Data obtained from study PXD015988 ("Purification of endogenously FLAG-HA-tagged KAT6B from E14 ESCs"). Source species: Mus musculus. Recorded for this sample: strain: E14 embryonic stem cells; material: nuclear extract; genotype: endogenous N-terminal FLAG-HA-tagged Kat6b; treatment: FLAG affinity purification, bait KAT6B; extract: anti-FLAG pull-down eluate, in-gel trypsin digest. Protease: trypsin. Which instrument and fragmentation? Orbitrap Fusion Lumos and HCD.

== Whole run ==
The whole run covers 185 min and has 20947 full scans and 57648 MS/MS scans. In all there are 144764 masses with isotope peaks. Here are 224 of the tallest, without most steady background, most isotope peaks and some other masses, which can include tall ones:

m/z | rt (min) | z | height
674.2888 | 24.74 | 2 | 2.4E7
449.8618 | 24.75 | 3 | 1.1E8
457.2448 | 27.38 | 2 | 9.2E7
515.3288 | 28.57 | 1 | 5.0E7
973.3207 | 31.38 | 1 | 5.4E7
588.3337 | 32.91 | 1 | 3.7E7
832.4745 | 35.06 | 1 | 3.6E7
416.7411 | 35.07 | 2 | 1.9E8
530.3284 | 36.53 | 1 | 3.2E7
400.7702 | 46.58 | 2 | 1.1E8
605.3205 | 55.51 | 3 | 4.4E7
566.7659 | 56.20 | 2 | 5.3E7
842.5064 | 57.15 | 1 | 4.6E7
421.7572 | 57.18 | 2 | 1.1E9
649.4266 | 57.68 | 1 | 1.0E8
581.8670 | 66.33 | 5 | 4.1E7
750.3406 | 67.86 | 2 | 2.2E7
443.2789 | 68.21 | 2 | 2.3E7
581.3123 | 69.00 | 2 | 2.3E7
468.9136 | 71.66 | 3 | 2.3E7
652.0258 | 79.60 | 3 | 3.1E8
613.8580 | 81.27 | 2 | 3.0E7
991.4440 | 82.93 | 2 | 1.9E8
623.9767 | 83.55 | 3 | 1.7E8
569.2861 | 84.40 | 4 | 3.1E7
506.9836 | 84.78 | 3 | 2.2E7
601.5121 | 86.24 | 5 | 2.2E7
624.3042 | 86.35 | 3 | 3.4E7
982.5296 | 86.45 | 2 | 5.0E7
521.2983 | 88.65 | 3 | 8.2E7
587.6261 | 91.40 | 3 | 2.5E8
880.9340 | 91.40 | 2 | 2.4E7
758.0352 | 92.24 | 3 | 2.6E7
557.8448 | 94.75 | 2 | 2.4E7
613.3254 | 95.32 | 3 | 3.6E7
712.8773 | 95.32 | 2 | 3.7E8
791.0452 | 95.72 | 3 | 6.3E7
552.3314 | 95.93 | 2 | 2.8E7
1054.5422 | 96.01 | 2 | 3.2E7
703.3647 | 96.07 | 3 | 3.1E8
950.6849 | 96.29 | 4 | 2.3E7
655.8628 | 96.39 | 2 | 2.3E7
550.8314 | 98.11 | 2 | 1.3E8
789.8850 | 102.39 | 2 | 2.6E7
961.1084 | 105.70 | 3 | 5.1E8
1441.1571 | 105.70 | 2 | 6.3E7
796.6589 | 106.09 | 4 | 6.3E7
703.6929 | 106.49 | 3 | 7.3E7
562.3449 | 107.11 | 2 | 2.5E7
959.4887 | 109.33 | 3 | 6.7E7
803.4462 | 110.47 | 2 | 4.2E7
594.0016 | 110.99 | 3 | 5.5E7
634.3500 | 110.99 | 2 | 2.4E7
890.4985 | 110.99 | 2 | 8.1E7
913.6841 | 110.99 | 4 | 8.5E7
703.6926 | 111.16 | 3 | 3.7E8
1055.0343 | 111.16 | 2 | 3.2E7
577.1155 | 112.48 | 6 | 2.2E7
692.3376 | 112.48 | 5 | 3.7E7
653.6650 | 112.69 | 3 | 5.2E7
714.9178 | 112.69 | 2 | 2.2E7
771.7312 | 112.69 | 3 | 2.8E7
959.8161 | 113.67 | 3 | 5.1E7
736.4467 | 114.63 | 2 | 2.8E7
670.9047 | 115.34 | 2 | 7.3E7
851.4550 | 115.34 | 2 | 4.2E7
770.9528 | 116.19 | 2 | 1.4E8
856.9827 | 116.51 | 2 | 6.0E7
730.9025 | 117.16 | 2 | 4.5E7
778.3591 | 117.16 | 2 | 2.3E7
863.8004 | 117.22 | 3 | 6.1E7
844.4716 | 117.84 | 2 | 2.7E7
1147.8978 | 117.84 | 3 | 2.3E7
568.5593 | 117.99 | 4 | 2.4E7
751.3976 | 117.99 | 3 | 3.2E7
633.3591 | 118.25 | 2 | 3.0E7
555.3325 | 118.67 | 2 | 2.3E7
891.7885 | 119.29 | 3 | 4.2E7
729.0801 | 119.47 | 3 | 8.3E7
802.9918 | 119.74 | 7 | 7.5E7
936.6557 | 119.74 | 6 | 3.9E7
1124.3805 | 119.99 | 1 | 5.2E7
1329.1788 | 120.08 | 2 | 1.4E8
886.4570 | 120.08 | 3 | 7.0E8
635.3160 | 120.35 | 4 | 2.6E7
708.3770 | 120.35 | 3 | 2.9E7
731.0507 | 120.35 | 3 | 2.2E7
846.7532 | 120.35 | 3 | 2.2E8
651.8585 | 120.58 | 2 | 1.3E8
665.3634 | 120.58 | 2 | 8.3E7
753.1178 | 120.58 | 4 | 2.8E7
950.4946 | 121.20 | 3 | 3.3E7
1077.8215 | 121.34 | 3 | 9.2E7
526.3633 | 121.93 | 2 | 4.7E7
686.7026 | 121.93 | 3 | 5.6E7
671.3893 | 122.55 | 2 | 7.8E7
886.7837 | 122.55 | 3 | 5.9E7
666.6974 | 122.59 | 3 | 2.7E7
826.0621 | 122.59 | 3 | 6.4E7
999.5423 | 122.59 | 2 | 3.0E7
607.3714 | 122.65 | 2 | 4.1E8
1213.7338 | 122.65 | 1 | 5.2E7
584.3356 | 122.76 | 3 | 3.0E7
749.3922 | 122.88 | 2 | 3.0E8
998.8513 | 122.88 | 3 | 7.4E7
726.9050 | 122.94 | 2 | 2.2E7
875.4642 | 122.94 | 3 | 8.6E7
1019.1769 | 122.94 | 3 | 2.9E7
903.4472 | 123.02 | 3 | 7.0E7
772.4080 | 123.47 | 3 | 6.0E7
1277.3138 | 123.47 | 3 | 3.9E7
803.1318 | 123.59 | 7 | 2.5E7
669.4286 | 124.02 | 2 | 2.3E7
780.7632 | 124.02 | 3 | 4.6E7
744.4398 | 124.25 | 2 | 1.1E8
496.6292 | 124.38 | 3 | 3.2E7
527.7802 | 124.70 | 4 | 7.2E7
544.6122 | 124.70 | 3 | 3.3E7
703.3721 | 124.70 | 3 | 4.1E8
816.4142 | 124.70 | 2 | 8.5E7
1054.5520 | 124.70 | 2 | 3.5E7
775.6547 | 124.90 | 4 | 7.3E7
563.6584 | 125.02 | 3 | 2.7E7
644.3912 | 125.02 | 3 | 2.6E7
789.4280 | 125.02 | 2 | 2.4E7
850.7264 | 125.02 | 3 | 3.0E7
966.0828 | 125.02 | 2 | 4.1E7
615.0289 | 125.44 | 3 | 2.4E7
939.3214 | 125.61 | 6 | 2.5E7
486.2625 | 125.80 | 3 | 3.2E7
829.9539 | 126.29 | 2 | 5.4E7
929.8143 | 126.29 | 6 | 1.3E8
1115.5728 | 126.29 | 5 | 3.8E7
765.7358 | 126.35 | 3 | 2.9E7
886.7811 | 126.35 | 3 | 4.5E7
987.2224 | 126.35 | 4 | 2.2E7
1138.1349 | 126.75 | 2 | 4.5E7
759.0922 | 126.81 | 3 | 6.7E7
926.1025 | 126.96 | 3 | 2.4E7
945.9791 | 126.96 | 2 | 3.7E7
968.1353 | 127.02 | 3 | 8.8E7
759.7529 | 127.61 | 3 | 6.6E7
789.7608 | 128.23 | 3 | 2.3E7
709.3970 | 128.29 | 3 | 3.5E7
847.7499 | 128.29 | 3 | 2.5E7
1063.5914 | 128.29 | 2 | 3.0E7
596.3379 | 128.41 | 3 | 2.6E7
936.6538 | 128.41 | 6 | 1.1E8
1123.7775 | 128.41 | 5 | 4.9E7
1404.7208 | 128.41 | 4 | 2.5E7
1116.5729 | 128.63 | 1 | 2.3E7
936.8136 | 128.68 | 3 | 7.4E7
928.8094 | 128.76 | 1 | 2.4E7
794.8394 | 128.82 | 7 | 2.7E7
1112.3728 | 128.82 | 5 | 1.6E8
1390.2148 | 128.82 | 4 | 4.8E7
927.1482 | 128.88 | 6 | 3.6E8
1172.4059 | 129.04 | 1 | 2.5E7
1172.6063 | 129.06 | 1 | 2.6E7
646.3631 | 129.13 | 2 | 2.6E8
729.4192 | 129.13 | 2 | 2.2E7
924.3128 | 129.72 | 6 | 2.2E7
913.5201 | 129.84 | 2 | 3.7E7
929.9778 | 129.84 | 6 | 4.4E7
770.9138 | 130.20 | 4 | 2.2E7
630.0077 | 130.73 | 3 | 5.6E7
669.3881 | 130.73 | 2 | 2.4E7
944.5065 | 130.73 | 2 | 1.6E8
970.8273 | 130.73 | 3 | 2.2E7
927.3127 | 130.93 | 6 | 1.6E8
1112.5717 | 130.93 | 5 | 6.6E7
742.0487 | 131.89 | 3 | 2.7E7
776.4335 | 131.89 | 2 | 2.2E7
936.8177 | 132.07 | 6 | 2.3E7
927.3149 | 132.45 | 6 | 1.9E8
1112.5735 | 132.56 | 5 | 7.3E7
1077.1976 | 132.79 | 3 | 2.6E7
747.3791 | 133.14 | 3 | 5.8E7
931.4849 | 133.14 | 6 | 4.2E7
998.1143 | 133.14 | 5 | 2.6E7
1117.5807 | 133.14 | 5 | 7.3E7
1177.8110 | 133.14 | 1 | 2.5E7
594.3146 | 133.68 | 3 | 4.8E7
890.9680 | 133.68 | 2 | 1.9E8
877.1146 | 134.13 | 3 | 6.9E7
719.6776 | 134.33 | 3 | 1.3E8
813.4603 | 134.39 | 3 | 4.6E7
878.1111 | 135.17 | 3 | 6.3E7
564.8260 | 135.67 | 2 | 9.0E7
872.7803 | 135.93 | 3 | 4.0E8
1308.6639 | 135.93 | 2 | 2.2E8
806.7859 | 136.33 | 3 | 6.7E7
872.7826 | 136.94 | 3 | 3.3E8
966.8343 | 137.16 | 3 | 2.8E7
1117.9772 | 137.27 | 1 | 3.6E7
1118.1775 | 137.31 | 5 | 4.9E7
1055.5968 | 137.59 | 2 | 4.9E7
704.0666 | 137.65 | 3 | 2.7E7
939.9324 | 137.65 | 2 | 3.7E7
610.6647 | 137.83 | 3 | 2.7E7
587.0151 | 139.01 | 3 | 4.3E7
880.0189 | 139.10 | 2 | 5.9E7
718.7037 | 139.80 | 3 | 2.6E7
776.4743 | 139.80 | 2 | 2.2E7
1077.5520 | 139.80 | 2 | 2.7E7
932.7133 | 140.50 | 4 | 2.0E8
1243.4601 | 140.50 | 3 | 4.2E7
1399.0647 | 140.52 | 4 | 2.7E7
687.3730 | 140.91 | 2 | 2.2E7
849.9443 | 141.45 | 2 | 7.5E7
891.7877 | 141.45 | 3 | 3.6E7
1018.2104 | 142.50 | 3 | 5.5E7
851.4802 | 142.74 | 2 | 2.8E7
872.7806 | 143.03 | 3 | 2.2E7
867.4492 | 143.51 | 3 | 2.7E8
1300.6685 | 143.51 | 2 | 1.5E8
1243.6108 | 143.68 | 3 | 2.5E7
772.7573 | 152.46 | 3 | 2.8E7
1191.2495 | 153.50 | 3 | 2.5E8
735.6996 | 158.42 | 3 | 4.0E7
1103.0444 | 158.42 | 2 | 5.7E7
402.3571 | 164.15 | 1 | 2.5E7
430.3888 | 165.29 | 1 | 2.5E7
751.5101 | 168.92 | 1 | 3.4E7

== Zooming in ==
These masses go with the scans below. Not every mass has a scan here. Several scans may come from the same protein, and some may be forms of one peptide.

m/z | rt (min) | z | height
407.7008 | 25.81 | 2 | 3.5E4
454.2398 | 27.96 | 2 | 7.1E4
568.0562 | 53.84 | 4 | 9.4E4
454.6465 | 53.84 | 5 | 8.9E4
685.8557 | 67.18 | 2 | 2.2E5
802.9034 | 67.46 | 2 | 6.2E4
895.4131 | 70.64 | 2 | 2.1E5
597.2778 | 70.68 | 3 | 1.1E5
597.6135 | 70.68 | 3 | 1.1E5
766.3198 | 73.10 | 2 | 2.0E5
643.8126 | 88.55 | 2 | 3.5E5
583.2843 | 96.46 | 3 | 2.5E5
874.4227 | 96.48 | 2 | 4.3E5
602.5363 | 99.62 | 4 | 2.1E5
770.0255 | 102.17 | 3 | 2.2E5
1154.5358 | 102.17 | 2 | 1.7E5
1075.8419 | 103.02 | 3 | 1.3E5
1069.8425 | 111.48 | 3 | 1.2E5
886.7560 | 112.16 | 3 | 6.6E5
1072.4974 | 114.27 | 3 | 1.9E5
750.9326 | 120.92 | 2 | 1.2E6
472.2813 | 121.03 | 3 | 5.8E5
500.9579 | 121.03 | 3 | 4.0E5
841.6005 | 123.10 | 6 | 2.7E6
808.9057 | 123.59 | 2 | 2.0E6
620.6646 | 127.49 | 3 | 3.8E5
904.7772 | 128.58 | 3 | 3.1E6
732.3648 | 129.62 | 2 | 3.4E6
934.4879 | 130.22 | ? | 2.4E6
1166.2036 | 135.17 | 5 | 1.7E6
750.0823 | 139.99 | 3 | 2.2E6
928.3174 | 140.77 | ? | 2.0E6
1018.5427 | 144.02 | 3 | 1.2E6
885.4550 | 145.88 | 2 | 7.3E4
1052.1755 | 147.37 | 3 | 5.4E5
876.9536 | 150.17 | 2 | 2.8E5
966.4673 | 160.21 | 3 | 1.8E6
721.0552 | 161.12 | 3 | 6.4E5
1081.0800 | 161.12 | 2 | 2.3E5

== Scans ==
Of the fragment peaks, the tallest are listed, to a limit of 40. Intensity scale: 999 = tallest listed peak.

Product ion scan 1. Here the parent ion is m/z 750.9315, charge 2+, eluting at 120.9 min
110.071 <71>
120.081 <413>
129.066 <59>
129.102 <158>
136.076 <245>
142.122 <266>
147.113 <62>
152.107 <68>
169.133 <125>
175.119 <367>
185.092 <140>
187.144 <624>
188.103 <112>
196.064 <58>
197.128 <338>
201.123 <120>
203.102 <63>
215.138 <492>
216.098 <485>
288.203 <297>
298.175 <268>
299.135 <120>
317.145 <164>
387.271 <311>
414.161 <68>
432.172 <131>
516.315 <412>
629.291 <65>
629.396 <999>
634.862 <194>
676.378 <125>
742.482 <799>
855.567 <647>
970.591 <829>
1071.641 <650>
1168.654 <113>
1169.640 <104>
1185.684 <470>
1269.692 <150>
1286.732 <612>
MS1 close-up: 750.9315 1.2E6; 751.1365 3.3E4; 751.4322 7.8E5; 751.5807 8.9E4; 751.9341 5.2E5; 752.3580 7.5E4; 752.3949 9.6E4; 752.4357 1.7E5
Rank 1: LTTNTDLILEVLR - 0.99
What each peak is: 175.119: y1; 185.092: internal-TT-H2O; 187.144: a2; 188.103: internal-TN-CO; 197.128: b2-H2O; 203.102: internal-TT; 215.138: b2; 216.098: internal-TN; 288.203: y2; 298.175: b3-H2O; 299.135: internal-TTN-H2O; 317.145: internal-TTN; 387.271: y3; 432.172: internal-TNTD; 516.315: y4; 629.396: y5; 634.862: y11-H2O++; 742.482: y6; 855.567: y7; 970.591: y8; 1071.641: y9; 1168.654: y10-NH3; 1185.684: y10; 1286.732: y11

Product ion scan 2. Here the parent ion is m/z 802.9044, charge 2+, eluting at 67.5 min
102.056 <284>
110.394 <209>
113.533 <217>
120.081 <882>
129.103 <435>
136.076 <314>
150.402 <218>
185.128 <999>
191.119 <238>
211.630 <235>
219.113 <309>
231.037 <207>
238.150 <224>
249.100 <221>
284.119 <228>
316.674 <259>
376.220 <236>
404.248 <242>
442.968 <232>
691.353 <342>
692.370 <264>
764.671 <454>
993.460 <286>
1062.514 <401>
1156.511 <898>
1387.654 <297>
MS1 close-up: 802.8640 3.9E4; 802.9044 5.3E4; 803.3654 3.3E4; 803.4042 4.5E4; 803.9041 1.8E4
Rank 1: LAETQEEISAEVSAK - 0.90
What each peak is: 102.056: imm. E; 129.103: y1-H2O; 185.128: b2; 404.248: y4; 691.353: y7; 1062.514: y10; 1387.654: b13

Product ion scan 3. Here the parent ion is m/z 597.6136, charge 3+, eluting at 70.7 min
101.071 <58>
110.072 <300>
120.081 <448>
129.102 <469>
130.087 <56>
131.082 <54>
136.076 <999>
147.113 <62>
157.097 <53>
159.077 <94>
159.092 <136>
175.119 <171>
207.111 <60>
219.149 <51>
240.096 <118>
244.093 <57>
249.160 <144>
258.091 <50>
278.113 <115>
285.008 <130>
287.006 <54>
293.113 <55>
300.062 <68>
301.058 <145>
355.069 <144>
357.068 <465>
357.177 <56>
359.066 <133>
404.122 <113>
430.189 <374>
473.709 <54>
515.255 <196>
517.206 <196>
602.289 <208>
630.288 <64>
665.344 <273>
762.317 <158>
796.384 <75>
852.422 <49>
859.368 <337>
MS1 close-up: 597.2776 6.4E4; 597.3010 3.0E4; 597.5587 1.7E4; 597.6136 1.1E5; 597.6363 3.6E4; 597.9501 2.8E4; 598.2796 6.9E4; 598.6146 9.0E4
Rank 1: IC(+57.02)NEILTSPC(+57.02)SPENR via the M+1 peak - 0.99
What each peak is: 175.119: y1; 357.177: internal-NEI; 404.122: internal-C(+57.02)NE; 430.189: y7++; 473.709: y8++; 515.255: y4; 517.206: b4; 602.289: y5; 630.288: b5; 762.317: y6; 859.368: y7

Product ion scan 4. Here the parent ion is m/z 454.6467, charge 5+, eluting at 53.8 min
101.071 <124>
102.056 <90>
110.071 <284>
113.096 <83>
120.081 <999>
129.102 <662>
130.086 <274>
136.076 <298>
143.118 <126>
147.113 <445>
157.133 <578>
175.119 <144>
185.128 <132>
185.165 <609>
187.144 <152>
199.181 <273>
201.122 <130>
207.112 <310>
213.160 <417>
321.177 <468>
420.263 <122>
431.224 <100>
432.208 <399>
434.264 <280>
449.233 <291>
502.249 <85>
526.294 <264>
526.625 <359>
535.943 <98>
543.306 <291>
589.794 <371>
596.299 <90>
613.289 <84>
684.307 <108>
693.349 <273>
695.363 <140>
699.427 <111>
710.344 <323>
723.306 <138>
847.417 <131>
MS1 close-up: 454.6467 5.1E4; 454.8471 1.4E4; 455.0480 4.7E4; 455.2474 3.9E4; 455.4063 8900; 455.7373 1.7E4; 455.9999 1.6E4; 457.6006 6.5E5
Rank 1: IVVHLHPAPSNKEPGPFQSSK - 0.90
What each peak is: 101.071: imm. Q; 102.056: imm. E; 110.071: imm. H; 120.081: imm. F; 129.102: y1-H2O; 130.086: y1-NH3; 147.113: y1; 185.165: a2; 213.160: b2; 321.177: y3; 431.224: y4-H2O; 432.208: y4-NH3; 434.264: b8++; 449.233: y4; 526.294: b15+++; 526.625: b15+++ isotope; 596.299: y5; 693.349: y6; 699.427: b6; 847.417: y8

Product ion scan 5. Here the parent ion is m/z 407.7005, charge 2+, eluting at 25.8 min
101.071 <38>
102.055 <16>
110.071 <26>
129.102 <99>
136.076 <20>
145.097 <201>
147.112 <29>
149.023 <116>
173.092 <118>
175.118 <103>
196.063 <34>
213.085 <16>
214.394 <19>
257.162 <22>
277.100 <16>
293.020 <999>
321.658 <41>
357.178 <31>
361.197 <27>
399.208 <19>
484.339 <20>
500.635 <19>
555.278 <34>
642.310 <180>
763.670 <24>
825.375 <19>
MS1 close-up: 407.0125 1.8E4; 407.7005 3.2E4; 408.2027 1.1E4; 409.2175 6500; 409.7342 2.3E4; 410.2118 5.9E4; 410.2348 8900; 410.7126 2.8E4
Rank 1: TASGHWR - 0.99
What each peak is: 110.071: imm. H; 145.097: a2; 173.092: b2; 175.118: y1; 321.658: y5++; 357.178: y6++; 361.197: y2; 555.278: y4; 642.310: y5

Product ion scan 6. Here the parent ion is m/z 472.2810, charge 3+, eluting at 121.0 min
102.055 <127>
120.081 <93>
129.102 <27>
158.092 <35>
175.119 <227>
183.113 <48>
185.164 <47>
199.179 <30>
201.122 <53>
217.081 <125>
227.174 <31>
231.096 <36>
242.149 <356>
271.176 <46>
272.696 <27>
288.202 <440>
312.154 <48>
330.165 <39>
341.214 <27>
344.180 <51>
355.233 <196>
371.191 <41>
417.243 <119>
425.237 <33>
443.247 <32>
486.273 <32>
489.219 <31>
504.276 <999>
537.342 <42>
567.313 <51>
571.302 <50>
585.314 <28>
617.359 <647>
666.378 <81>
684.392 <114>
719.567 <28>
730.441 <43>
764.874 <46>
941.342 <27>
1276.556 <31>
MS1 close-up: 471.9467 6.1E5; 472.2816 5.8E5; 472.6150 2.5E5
Rank 1: IQIVTEIISEIR via the M+1 peak - 0.99
What each peak is: 102.055: imm. E; 158.092: y1-NH3; 175.119: y1; 183.113: internal-VT-H2O; 199.179: internal-II-CO; 201.122: internal-VT; 217.081: internal-SE; 227.174: internal-II; 231.096: internal-TE; 242.149: b2; 271.176: y2-NH3; 288.202: y2; 312.154: internal-VTE-H2O; 330.165: internal-VTE; 341.214: internal-QIV; 344.180: internal-TEI; 355.233: b3; 417.243: y3; 443.247: internal-IVTE; 504.276: y4; 537.342: b5-H2O; 617.359: y5; 666.378: b6-H2O; 684.392: b6; 730.441: y6

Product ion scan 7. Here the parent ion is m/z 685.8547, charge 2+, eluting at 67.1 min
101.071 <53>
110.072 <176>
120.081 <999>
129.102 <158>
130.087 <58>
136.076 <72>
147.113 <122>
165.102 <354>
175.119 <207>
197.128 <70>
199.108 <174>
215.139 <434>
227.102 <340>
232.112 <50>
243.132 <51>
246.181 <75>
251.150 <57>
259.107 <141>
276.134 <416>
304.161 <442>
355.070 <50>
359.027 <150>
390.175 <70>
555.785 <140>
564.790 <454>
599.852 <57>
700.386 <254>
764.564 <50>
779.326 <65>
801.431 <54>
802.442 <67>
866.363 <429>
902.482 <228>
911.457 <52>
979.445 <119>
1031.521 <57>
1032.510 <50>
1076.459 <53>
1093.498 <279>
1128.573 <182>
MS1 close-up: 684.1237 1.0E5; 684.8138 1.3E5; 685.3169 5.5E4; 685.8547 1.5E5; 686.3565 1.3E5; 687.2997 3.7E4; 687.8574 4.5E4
Rank 1: EIPETTPVEEVK - 0.99
What each peak is: 129.102: y1-H2O; 130.087: y1-NH3; 147.113: y1; 215.139: a2; 243.132: b2; 246.181: y2; 555.785: y10-H2O++; 564.790: y10++; 700.386: y6; 801.431: y7; 902.482: y8; 1031.521: y9; 1128.573: y10
Likely interfering peptide: FQNLSC(+57.02)SLDER [z=2] - 175.119: y1; 276.134: b2; 304.161: y2; 390.175: b3; 779.326: y6; 866.363: y7; 979.445: y8

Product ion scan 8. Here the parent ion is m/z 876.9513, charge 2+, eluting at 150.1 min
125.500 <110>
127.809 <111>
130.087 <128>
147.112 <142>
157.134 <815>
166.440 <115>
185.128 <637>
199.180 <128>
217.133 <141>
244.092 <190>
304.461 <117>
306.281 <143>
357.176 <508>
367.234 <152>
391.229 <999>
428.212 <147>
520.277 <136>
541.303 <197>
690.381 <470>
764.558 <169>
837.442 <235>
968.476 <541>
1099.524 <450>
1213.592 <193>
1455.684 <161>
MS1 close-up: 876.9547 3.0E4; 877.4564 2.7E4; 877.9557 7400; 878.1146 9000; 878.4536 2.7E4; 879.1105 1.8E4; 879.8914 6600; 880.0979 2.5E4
Rank 1: AIIDQLMMFGIEPFK - 0.99
What each peak is: 130.087: y1-NH3; 147.112: y1; 157.134: a2; 185.128: b2; 244.092: internal-DQ; 357.176: internal-IDQ; 391.229: y3; 520.277: y4; 541.303: b5; 690.381: y6; 837.442: y7; 968.476: y8; 1099.524: y9; 1455.684: y12

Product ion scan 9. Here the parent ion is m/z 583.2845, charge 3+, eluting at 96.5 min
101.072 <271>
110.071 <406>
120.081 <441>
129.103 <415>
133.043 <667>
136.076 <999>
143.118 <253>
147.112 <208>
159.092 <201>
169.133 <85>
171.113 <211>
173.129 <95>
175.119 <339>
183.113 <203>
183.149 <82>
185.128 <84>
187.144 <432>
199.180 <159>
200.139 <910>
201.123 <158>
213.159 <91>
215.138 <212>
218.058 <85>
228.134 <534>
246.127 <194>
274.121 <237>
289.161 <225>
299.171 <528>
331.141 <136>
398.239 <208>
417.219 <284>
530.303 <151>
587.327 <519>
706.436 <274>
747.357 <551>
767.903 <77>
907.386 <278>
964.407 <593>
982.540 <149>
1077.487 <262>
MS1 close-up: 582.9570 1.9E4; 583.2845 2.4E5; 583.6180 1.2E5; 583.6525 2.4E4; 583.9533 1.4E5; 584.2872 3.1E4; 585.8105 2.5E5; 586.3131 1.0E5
Rank 1: NLAVLC(+57.02)LGC(+57.02)C(+57.02)GLQNR - 0.99
What each peak is: 101.072: imm. Q; 133.043: imm. C(cam); 143.118: internal-AV-CO; 171.113: internal-AV; 175.119: y1; 185.128: internal-LA; 200.139: a2; 213.159: internal-VL; 218.058: internal-GC(+57.02); 228.134: b2; 246.127: internal-LC(+57.02)-CO; 274.121: internal-LC(+57.02); 289.161: y2; 299.171: b3; 331.141: internal-C(+57.02)LG; 398.239: b4; 417.219: y3; 530.303: y4; 587.327: y5; 747.357: y6; 907.386: y7; 964.407: y8; 1077.487: y9

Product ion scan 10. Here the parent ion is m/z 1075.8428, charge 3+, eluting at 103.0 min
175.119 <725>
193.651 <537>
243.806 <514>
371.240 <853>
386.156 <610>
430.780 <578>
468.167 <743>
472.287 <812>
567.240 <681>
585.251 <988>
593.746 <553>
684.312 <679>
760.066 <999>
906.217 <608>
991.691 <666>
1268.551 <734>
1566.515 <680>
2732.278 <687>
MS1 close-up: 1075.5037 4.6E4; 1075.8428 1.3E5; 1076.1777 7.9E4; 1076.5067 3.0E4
Rank 1: ESDPGVVTQDVNTTTAVLQNENEYM(+15.99)TPVR via the M+2 peak - 0.55; something unlisted - 0.45
What each peak is: 175.119: y1; 371.240: y3; 472.287: y4; 567.240: b6-H2O; 585.251: b6; 684.312: b7; 1268.551: y10

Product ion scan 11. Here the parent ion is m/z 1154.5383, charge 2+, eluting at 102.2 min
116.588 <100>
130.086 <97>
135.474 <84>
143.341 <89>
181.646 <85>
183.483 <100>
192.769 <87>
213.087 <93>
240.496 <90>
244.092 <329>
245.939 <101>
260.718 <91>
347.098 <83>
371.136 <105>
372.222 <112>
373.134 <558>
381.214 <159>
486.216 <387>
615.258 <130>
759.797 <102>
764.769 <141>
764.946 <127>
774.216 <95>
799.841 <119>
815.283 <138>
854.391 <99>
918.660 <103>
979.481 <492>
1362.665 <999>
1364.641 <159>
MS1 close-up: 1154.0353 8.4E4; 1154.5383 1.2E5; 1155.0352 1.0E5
Rank 1: NEELEGC(+57.02)IPNTAPDIC(+57.02)IAYK via the M+1 peak - 0.90
What each peak is: 130.086: y1-NH3; 213.087: internal-PD; 244.092: b2; 347.098: internal-EGC(+57.02); 373.134: b3; 381.214: y3; 486.216: b4; 615.258: b5; 815.283: b7-NH3; 979.481: y8; 1362.665: y12

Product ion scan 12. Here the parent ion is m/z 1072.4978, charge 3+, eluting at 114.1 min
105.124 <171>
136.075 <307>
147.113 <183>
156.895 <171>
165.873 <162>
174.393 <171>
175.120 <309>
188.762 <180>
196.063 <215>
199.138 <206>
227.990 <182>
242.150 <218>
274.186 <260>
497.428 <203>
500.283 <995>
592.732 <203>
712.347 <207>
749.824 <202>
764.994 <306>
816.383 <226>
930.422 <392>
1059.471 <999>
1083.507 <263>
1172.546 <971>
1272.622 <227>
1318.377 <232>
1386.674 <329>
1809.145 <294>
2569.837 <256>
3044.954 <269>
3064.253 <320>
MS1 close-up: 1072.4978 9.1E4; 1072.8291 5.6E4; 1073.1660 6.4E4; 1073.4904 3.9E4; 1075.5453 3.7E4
Rank 1: LQDPKDDDC(+57.02)PVVDAYVNVIENDSNPEVR - 0.90
What each peak is: 136.075: imm. Y; 175.120: y1; 242.150: b2; 274.186: y2; 500.283: y4; 816.383: y7; 930.422: y8; 1059.471: y9; 1172.546: y10

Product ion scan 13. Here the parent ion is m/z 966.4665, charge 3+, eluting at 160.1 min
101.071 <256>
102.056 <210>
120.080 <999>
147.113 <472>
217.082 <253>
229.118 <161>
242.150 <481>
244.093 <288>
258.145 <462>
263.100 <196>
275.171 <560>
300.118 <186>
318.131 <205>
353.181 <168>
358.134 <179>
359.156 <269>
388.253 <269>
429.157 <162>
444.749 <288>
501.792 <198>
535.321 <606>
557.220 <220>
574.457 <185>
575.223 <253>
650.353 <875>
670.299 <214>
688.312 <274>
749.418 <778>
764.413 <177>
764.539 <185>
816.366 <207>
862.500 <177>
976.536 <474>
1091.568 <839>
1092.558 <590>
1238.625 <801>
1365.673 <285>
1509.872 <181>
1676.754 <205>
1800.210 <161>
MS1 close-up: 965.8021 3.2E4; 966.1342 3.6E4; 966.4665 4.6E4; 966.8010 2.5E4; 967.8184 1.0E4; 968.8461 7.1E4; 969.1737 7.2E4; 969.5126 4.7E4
Rank 1: SETEQLQEELNENLFDNLVDFLQK via the M+2 peak - 0.85; SETEQLQEELN(+0.98)ENLFDNLVDFLQK via the M+1 peak - 0.05; SETEQLQEELNEN(+0.98)LFDNLVDFLQK via the M+1 peak - 0.05
A deamidated peptide is hard to tell from a heavier isotope of the unmodified one.
What each peak is under the best match: 101.071: imm. Q; 102.056: imm. E; 120.080: imm. F; 147.113: y1; 217.082: b2; 242.150: internal-QL; 244.093: internal-NE; 258.145: y2-NH3; 263.100: internal-FD; 275.171: y2; 300.118: b3-H2O; 318.131: b3; 358.134: internal-NEN; 359.156: internal-TEQ; 388.253: y3; 429.157: b4-H2O; 535.321: y4; 557.220: b5-H2O; 575.223: b5; 650.353: y5; 670.299: b6-H2O; 688.312: b6; 749.418: y6; 816.366: b7; 862.500: y7; 976.536: y8; 1091.568: y9; 1238.625: y10

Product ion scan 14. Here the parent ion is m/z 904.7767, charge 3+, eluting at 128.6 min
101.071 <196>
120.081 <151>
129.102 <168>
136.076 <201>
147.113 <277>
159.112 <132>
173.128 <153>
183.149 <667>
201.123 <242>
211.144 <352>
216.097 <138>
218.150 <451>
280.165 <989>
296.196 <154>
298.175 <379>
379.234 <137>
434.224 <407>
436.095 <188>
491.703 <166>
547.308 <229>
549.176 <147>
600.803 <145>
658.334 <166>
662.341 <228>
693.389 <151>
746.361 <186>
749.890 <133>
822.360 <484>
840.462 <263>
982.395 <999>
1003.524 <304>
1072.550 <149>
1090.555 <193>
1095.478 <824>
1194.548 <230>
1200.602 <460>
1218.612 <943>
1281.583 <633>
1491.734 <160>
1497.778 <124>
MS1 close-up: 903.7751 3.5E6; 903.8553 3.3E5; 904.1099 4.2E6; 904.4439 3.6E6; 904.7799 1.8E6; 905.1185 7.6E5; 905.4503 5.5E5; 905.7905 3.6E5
Rank 1: LSLLEHFYSQPLSVLC(+57.02)C(+57.02)DLSEAK via the M+3 peak - 0.99
What each peak is: 101.071: imm. Q; 120.081: imm. F; 129.102: y1-H2O; 136.076: imm. Y; 147.113: y1; 173.128: a2; 183.149: internal-PL-CO; 201.123: b2; 211.144: internal-PL; 216.097: internal-SQ; 218.150: y2; 280.165: internal-PLS-H2O; 296.196: b3-H2O; 298.175: internal-PLS; 434.224: y4; 436.095: internal-C(+57.02)C(+57.02)D; 491.703: y8++; 547.308: y5; 549.176: internal-LC(+57.02)C(+57.02)D; 600.803: b10-H2O++; 658.334: b11++; 662.341: y6; 693.389: b6; 746.361: y13++; 822.360: y7; 840.462: b7; 982.395: y8; 1003.524: b8; 1072.550: b9-H2O; 1090.555: b9; 1095.478: y9; 1194.548: y10; 1200.602: b10-H2O; 1218.612: b10; 1281.583: y11; 1497.778: b13-H2O

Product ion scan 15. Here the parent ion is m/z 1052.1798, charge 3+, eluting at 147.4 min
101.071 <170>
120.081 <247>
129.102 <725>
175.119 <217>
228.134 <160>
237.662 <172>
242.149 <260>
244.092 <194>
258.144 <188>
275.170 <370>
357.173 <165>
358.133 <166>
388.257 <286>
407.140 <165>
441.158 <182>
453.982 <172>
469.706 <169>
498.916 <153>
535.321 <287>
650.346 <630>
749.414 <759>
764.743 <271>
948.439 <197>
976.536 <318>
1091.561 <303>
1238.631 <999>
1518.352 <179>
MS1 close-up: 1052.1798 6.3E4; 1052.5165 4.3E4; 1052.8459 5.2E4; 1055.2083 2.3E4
Rank 1: MKSETEQLQEELNENLFDNLVDFLQK - 0.90
What each peak is: 101.071: imm. Q; 120.081: imm. F; 129.102: y1-H2O; 228.134: internal-LN; 242.149: internal-QL; 244.092: internal-NE; 258.144: y2-NH3; 275.170: y2; 357.173: internal-ELN; 358.133: internal-NEN; 388.257: y3; 535.321: y4; 650.346: y5; 749.414: y6; 976.536: y8; 1091.561: y9; 1238.631: y10

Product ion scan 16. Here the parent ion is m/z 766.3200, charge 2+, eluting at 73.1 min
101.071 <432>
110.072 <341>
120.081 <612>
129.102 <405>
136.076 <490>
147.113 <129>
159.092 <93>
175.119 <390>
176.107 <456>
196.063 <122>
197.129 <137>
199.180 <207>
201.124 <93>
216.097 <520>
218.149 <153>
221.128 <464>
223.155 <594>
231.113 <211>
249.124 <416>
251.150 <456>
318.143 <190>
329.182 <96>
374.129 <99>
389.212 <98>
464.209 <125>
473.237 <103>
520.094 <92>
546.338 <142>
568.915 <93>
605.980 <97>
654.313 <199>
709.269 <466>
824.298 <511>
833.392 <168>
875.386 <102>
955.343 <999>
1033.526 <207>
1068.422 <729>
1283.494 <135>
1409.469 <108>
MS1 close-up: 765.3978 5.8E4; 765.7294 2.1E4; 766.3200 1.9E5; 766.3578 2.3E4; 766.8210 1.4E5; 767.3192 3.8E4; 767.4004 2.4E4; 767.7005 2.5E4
Rank 1: FTSQLMDC(+57.02)C(+57.02)VDR - 0.99
What each peak is: 101.071: imm. Q; 120.081: imm. F; 175.119: y1; 216.097: internal-SQ; 221.128: a2; 231.113: b2-H2O; 249.124: b2; 318.143: b3-H2O; 329.182: internal-SQL; 389.212: y3; 464.209: b4; 709.269: y5; 824.298: y6; 955.343: y7; 1068.422: y8; 1283.494: y10

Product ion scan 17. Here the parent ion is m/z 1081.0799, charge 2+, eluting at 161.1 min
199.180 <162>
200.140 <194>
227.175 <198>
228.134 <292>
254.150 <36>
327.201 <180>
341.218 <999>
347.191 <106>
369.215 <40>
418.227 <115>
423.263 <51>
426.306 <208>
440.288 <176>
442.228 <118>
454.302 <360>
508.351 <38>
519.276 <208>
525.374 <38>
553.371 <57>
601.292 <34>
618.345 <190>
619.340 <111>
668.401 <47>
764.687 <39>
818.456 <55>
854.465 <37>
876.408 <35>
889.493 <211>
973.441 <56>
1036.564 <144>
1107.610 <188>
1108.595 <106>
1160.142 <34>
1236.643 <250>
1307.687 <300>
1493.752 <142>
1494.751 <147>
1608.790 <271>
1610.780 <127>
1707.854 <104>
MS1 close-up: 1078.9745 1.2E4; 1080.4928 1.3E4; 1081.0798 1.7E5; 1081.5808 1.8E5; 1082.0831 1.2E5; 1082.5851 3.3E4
Rank 1: LINLVDWAEAFATVVTAAEK - 0.99
What each peak is: 199.180: a2; 200.140: internal-IN-CO; 227.175: b2; 228.134: internal-IN; 327.201: internal-NLV; 341.218: b3; 347.191: y3; 418.227: y4; 426.306: a4; 440.288: internal-INLV; 442.228: internal-NLVD; 454.302: b4; 519.276: y5; 525.374: a5; 553.371: b5; 618.345: y6; 668.401: b6; 818.456: y8; 889.493: y9; 1036.564: y10; 1107.610: y11; 1236.643: y12; 1307.687: y13; 1493.752: y14; 1494.751: y14 isotope; 1608.790: y15; 1707.854: y16

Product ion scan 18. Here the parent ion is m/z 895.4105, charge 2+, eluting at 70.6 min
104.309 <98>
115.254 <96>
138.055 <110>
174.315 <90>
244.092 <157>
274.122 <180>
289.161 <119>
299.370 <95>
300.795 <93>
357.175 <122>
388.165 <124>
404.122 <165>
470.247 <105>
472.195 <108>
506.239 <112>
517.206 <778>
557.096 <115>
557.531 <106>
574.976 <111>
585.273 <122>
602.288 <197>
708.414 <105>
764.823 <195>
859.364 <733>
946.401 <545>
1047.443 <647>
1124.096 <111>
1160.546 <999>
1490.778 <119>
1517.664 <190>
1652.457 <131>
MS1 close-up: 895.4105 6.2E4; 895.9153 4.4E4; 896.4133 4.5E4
Rank 1: IC(+57.02)NEILTSPC(+57.02)SPENR - 0.99
What each peak is: 244.092: internal-NE; 274.122: b2; 289.161: y2; 357.175: internal-NEI; 388.165: b3; 404.122: internal-C(+57.02)NE; 517.206: b4; 602.288: y5; 859.364: y7; 946.401: y8; 1047.443: y9; 1160.546: y10

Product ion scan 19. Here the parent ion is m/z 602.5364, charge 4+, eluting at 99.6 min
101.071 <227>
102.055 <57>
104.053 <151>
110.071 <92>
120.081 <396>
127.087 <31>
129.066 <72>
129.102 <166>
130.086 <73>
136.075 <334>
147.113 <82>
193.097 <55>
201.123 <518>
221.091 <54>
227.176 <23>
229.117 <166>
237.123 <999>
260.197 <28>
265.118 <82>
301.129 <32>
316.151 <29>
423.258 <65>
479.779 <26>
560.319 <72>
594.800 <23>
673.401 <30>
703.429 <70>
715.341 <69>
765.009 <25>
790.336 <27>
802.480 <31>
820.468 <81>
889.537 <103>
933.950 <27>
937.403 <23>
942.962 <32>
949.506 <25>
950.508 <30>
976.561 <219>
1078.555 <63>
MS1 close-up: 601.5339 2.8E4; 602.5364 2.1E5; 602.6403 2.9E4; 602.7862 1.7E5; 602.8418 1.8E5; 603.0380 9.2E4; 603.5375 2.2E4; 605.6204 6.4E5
Rank 1: TYGAMDDKTAFQEEFIHYLK - 0.90
What each peak is: 101.071: imm. Q; 102.055: imm. E; 104.053: imm. M; 110.071: imm. H; 120.081: imm. F; 129.066: internal-GA; 129.102: y1-H2O; 130.086: y1-NH3; 136.075: imm. Y; 147.113: y1; 193.097: internal-YG-CO; 221.091: internal-YG; 237.123: a2; 260.197: y2; 265.118: b2; 301.129: internal-HY; 423.258: y3; 560.319: y4; 594.800: y9-H2O++; 673.401: y5; 820.468: y6; 933.950: y15-NH3++; 949.506: y7; 950.508: y7 isotope; 1078.555: y8
Likely interfering peptide: DLSSVQTLLTK [z=2] - 229.117: b2; 316.151: b3; 703.429: y6; 889.537: y8; 976.561: y9

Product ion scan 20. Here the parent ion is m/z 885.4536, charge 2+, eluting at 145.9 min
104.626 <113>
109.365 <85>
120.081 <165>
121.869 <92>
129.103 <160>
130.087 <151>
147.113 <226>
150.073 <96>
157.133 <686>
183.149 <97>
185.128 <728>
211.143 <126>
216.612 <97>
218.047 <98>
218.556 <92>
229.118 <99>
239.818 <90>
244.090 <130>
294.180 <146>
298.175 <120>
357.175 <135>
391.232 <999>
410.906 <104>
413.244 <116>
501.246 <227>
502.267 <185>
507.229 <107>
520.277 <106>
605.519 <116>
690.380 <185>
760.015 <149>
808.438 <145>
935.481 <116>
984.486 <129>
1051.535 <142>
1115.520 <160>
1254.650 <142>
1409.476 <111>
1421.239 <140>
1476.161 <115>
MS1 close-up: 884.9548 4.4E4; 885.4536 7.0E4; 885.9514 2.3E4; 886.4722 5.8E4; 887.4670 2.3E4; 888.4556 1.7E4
Rank 1: AIIDQLMM(+15.99)FGIEPFK via the M+1 peak - 0.95
What each peak is: 120.081: imm. F; 129.103: y1-H2O; 130.087: y1-NH3; 147.113: y1; 157.133: a2; 185.128: b2; 229.118: internal-ID; 244.090: internal-DQ; 294.180: y2; 357.175: internal-IDQ; 391.232: y3; 413.244: b4; 502.267: y4-H2O; 520.277: y4; 690.380: y6; 984.486: y8; 1115.520: y9

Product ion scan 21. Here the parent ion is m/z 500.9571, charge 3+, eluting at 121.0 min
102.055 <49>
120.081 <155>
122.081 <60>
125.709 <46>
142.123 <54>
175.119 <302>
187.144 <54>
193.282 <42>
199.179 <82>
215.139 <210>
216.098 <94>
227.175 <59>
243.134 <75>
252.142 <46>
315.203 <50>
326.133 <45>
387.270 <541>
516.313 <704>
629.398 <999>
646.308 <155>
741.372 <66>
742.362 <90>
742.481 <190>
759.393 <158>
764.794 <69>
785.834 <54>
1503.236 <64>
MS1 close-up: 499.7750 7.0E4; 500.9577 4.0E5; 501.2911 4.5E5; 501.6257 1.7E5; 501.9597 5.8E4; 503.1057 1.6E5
The same neutral mass as scan 1, at another charge and at about the same time. Shared peaks include scan 1's b2, y1, y3, y4, y5 and y6.
Rank 1: LTTNTDLILEVLR - 0.99
What each peak is: 102.055: imm. E; 175.119: y1; 187.144: a2; 199.179: internal-LI-CO; 215.139: b2; 216.098: internal-TN; 227.175: internal-LI; 243.134: internal-LE; 315.203: y5++; 387.270: y3; 516.313: y4; 629.398: y5; 646.308: b6; 741.372: b7-H2O; 742.362: b7-NH3; 742.481: y6; 759.393: b7

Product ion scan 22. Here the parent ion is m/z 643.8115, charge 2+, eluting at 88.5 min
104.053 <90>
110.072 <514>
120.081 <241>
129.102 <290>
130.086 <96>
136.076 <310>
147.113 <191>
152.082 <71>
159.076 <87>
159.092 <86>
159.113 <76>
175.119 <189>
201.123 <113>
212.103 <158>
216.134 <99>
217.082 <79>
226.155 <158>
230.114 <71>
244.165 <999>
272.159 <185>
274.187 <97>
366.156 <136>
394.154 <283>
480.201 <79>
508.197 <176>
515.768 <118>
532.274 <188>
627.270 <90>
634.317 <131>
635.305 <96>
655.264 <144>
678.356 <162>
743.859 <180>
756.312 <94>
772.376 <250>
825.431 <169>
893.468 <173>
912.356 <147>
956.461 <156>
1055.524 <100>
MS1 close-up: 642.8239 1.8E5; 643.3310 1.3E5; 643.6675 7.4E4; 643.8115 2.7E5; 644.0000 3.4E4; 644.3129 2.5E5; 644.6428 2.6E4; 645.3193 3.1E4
Rank 1: C(+39.99)LHNFTSSLPK - 0.75; something unlisted - 0.25
What each peak is: 110.072: imm. H; 120.081: imm. F; 129.102: y1-H2O; 130.086: y1-NH3; 147.113: y1; 201.123: internal-SL; 226.155: y2-H2O; 244.165: y2; 366.156: a3; 394.154: b3; 480.201: a4; 508.197: b4; 515.768: y9++; 627.270: a5; 635.305: precursor-NH3++; 655.264: b5; 756.312: b6; 893.468: y8

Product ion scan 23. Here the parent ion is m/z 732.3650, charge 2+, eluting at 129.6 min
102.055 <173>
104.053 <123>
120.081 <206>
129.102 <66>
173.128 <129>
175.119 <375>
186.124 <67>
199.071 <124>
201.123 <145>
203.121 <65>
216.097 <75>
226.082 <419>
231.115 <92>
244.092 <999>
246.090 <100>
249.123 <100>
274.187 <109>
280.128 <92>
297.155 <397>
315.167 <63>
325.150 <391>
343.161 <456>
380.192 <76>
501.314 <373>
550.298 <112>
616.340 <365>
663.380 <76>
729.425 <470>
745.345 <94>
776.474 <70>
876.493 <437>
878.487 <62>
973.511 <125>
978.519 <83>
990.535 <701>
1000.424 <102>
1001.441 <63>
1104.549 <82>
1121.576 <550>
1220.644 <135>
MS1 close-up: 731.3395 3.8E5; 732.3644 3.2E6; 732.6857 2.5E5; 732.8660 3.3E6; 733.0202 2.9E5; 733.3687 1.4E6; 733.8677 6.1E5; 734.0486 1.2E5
Rank 1: ENVMNFIDNLVR - 0.99
What each peak is: 102.055: a1; 104.053: imm. M; 120.081: imm. F; 175.119: y1; 203.121: internal-VM-CO; 216.097: a2; 226.082: b2-H2O; 231.115: internal-VM; 244.092: b2; 246.090: internal-MN; 274.187: y2; 315.167: a3; 325.150: b3-H2O; 343.161: b3; 501.314: y4; 616.340: y5; 729.425: y6; 876.493: y7; 973.511: y8-NH3; 990.535: y8; 1104.549: y9-NH3; 1121.576: y9; 1220.644: y10

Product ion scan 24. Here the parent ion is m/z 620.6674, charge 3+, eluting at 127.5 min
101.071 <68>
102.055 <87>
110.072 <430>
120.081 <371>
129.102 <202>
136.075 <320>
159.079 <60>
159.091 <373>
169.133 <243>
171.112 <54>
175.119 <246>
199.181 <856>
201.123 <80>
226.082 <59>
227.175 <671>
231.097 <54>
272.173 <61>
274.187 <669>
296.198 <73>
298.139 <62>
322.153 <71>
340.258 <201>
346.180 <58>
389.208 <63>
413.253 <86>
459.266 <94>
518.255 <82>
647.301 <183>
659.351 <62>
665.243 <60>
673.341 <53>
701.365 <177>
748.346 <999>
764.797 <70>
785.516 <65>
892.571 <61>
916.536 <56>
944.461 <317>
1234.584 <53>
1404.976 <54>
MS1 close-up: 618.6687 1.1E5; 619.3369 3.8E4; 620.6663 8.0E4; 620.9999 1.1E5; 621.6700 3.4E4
Rank 1: LILLWYNPVTEEDVR - 0.99
What each peak is: 102.055: imm. E; 136.075: imm. Y; 159.091: imm. W; 175.119: y1; 199.181: a2; 201.123: internal-VT; 227.175: b2; 231.097: internal-TE; 274.187: y2; 340.258: b3; 389.208: y3; 413.253: internal-LLW; 518.255: y4; 647.301: y5; 748.346: y6; 916.536: b7; 944.461: y8

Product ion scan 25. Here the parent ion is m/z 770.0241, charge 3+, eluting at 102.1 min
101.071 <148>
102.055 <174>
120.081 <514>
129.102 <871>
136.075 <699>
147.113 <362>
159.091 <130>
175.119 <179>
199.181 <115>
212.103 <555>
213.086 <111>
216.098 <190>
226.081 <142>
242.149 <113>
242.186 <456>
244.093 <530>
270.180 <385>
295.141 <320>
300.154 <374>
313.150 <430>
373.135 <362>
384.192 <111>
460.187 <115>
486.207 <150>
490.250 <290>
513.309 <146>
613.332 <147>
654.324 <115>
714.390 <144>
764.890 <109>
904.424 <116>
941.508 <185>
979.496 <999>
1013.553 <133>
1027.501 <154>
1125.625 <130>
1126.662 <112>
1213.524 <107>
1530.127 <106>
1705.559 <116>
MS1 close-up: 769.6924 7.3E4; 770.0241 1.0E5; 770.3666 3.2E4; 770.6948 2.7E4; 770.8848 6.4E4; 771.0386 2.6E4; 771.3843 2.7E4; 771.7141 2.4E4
Rank 1: NEELEGC(+57.02)IPNTAPDIC(+57.02)IAYK via the M+1 peak - 0.85; something unlisted - 0.15
What each peak is: 102.055: imm. E; 129.102: y1-H2O; 136.075: imm. Y; 147.113: y1; 216.098: a2; 226.081: b2-H2O; 244.093: b2; 295.141: internal-PNT-H2O; 300.154: internal-LEG; 313.150: internal-PNT; 373.135: b3; 460.187: internal-LEGC(+57.02); 490.250: y8++; 654.324: y5; 979.496: y8

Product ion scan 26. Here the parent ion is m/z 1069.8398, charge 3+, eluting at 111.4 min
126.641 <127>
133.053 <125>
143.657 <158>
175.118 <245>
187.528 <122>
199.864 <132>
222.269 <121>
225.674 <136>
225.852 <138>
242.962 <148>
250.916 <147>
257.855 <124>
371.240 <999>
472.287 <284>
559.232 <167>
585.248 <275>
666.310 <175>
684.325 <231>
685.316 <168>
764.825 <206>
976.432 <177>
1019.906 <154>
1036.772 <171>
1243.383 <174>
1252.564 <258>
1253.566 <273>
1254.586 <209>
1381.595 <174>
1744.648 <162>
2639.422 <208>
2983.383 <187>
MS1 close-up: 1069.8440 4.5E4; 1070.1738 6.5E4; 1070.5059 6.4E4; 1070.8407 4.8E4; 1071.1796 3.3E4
Rank 1: ESDPGVVTQDVNTTTAVLQNENEYMTPVR - 0.60; something unlisted - 0.40
What each peak is: 175.118: y1; 371.240: y3; 472.287: y4; 585.248: b6; 666.310: b7-H2O; 684.325: b7; 1252.564: y10; 1253.566: y10 isotope

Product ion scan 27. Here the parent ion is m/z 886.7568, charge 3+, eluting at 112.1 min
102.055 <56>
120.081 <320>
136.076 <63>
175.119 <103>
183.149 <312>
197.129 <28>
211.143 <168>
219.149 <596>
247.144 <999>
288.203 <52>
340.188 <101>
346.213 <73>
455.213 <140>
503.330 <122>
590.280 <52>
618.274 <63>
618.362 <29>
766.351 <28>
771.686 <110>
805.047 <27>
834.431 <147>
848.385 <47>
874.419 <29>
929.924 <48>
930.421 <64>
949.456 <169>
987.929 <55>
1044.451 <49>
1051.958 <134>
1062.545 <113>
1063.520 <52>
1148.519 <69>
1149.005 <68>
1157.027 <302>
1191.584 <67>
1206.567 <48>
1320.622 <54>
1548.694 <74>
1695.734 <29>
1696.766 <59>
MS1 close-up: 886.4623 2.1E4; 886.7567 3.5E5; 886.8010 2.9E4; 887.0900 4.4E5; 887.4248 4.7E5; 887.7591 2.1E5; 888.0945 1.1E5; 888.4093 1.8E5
Rank 1: VFVPIEDYFNNEELDSEDSKLR - 0.99
What each peak is: 102.055: imm. E; 120.081: imm. F; 136.076: imm. Y; 175.119: y1; 183.149: internal-PI-CO; 197.129: internal-VP; 211.143: internal-PI; 219.149: a2; 247.144: b2; 288.203: y2; 340.188: internal-PIE; 346.213: b3; 455.213: internal-PIED; 503.330: y4; 618.274: internal-PIEDY; 618.362: y5; 766.351: y13-NH3++; 771.686: y19+++; 834.431: y7; 848.385: y14++; 929.924: y15++; 930.421: y15++ isotope; 949.456: y8; 1051.958: y17++; 1062.545: y9; 1148.519: y19-NH3++; 1157.027: y19++; 1191.584: y10; 1206.567: y20++; 1320.622: y11

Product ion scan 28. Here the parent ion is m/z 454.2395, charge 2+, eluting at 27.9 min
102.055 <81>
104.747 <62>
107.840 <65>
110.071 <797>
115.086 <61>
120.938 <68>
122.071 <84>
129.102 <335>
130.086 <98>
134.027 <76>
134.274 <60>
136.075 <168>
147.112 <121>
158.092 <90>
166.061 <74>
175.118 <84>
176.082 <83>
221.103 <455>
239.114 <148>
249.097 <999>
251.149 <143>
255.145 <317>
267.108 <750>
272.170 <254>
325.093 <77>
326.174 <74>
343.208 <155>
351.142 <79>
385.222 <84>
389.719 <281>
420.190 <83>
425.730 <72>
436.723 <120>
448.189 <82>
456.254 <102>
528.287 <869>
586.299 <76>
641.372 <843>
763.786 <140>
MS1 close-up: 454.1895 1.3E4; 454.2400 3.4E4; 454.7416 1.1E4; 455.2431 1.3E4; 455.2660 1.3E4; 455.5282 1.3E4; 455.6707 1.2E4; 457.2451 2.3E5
Rank 1: EHLNAAPR - 0.99
What each peak is: 102.055: a1; 110.071: imm. H; 158.092: y1-NH3; 175.118: y1; 239.114: a2; 249.097: b2-H2O; 251.149: internal-HL; 255.145: y2-NH3; 267.108: b2; 272.170: y2; 343.208: y3; 389.719: y7++; 528.287: y5; 641.372: y6

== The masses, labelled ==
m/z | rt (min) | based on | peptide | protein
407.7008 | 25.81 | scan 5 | TASGHWR | Orc3
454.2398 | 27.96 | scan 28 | EHLNAAPR | Orc3
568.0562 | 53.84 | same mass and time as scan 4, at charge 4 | IVVHLHPAPSNKEPGPFQSSK | Vps36
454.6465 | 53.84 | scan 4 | IVVHLHPAPSNKEPGPFQSSK | Vps36
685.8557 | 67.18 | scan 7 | EIPETTPVEEVK | Larp4
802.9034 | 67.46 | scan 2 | LAETQEEISAEVSAK | Luc7l
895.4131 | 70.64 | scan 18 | IC(+57.02)NEILTSPC(+57.02)SPENR | Ncapg
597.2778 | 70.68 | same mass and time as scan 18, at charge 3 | IC(+57.02)NEILTSPC(+57.02)SPENR | Ncapg
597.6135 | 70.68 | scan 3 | IC(+57.02)NEILTSPC(+57.02)SPENR via the M+1 peak | Ncapg
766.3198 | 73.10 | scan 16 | FTSQLMDC(+57.02)C(+57.02)VDR | Orc3
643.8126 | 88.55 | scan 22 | C(+39.99)LHNFTSSLPK (uncertain) | Orc3, if the peptide is right
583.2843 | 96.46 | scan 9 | NLAVLC(+57.02)LGC(+57.02)C(+57.02)GLQNR | Ncapg
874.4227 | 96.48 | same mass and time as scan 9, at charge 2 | NLAVLC(+57.02)LGC(+57.02)C(+57.02)GLQNR | Ncapg
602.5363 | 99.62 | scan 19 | TYGAMDDKTAFQEEFIHYLK | Ncapg
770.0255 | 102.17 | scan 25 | NEELEGC(+57.02)IPNTAPDIC(+57.02)IAYK via the M+1 peak | Orc3
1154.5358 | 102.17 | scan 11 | NEELEGC(+57.02)IPNTAPDIC(+57.02)IAYK via the M+1 peak | Orc3
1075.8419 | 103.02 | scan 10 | ESDPGVVTQDVNTTTAVLQNENEYM(+15.99)TPVR via the M+2 peak (uncertain) | Ncapg, if the peptide is right
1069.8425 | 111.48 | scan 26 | ESDPGVVTQDVNTTTAVLQNENEYMTPVR (uncertain) | Ncapg, if the peptide is right
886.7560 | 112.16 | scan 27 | VFVPIEDYFNNEELDSEDSKLR | Orc3
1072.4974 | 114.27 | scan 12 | LQDPKDDDC(+57.02)PVVDAYVNVIENDSNPEVR | Ncapg
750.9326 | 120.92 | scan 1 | LTTNTDLILEVLR | Larp4
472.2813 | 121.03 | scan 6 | IQIVTEIISEIR via the M+1 peak | Ncapg
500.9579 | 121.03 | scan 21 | LTTNTDLILEVLR | Larp4
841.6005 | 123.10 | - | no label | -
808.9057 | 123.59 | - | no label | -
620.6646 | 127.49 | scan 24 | LILLWYNPVTEEDVR | Ncapg
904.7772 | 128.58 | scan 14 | LSLLEHFYSQPLSVLC(+57.02)C(+57.02)DLSEAK via the M+3 peak | Orc3
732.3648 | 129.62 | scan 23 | ENVMNFIDNLVR | Orc3
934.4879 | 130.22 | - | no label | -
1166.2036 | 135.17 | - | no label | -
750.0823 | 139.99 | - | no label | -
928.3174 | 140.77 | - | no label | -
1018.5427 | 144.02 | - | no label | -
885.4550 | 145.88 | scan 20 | AIIDQLMM(+15.99)FGIEPFK via the M+1 peak | Ncapg
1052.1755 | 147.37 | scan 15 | MKSETEQLQEELNENLFDNLVDFLQK | Orc3
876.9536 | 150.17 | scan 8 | AIIDQLMMFGIEPFK | Ncapg
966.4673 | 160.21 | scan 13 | SETEQLQEELNENLFDNLVDFLQK via the M+2 peak | Orc3
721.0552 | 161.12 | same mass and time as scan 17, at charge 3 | LINLVDWAEAFATVVTAAEK | Orc3
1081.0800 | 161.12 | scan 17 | LINLVDWAEAFATVVTAAEK | Orc3

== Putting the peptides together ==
- Scans 1, 7 and 21: 2 peptides of La-related protein 4 (Larp4, Q8BWW4). These scans cover residues 162-174 and 201-212 of its 719 residues.
- Scans 3, 6, 8, 9, 12, 18, 19, 20 and 24: 7 peptides of Non-SMC condensin I complex, subunit G (Ncapg, E9PWG6). These scans cover residues 34-53, 169-196, 459-470, 600-614, 642-656, 731-745 and 832-846 of its 1004 residues. Scans 10 and 26 may belong here too.
- Scans 5, 11, 13, 14, 15, 16, 17, 23, 25, 27 and 28: 10 peptides of Origin recognition complex subunit 3 (Orc3, Q9JK30). These scans cover residues 29-50, 61-86, 158-169, 211-217, 336-358, 560-571, 596-603, 619-638 and 646-665 of its 715 residues. Scan 22 may belong here too.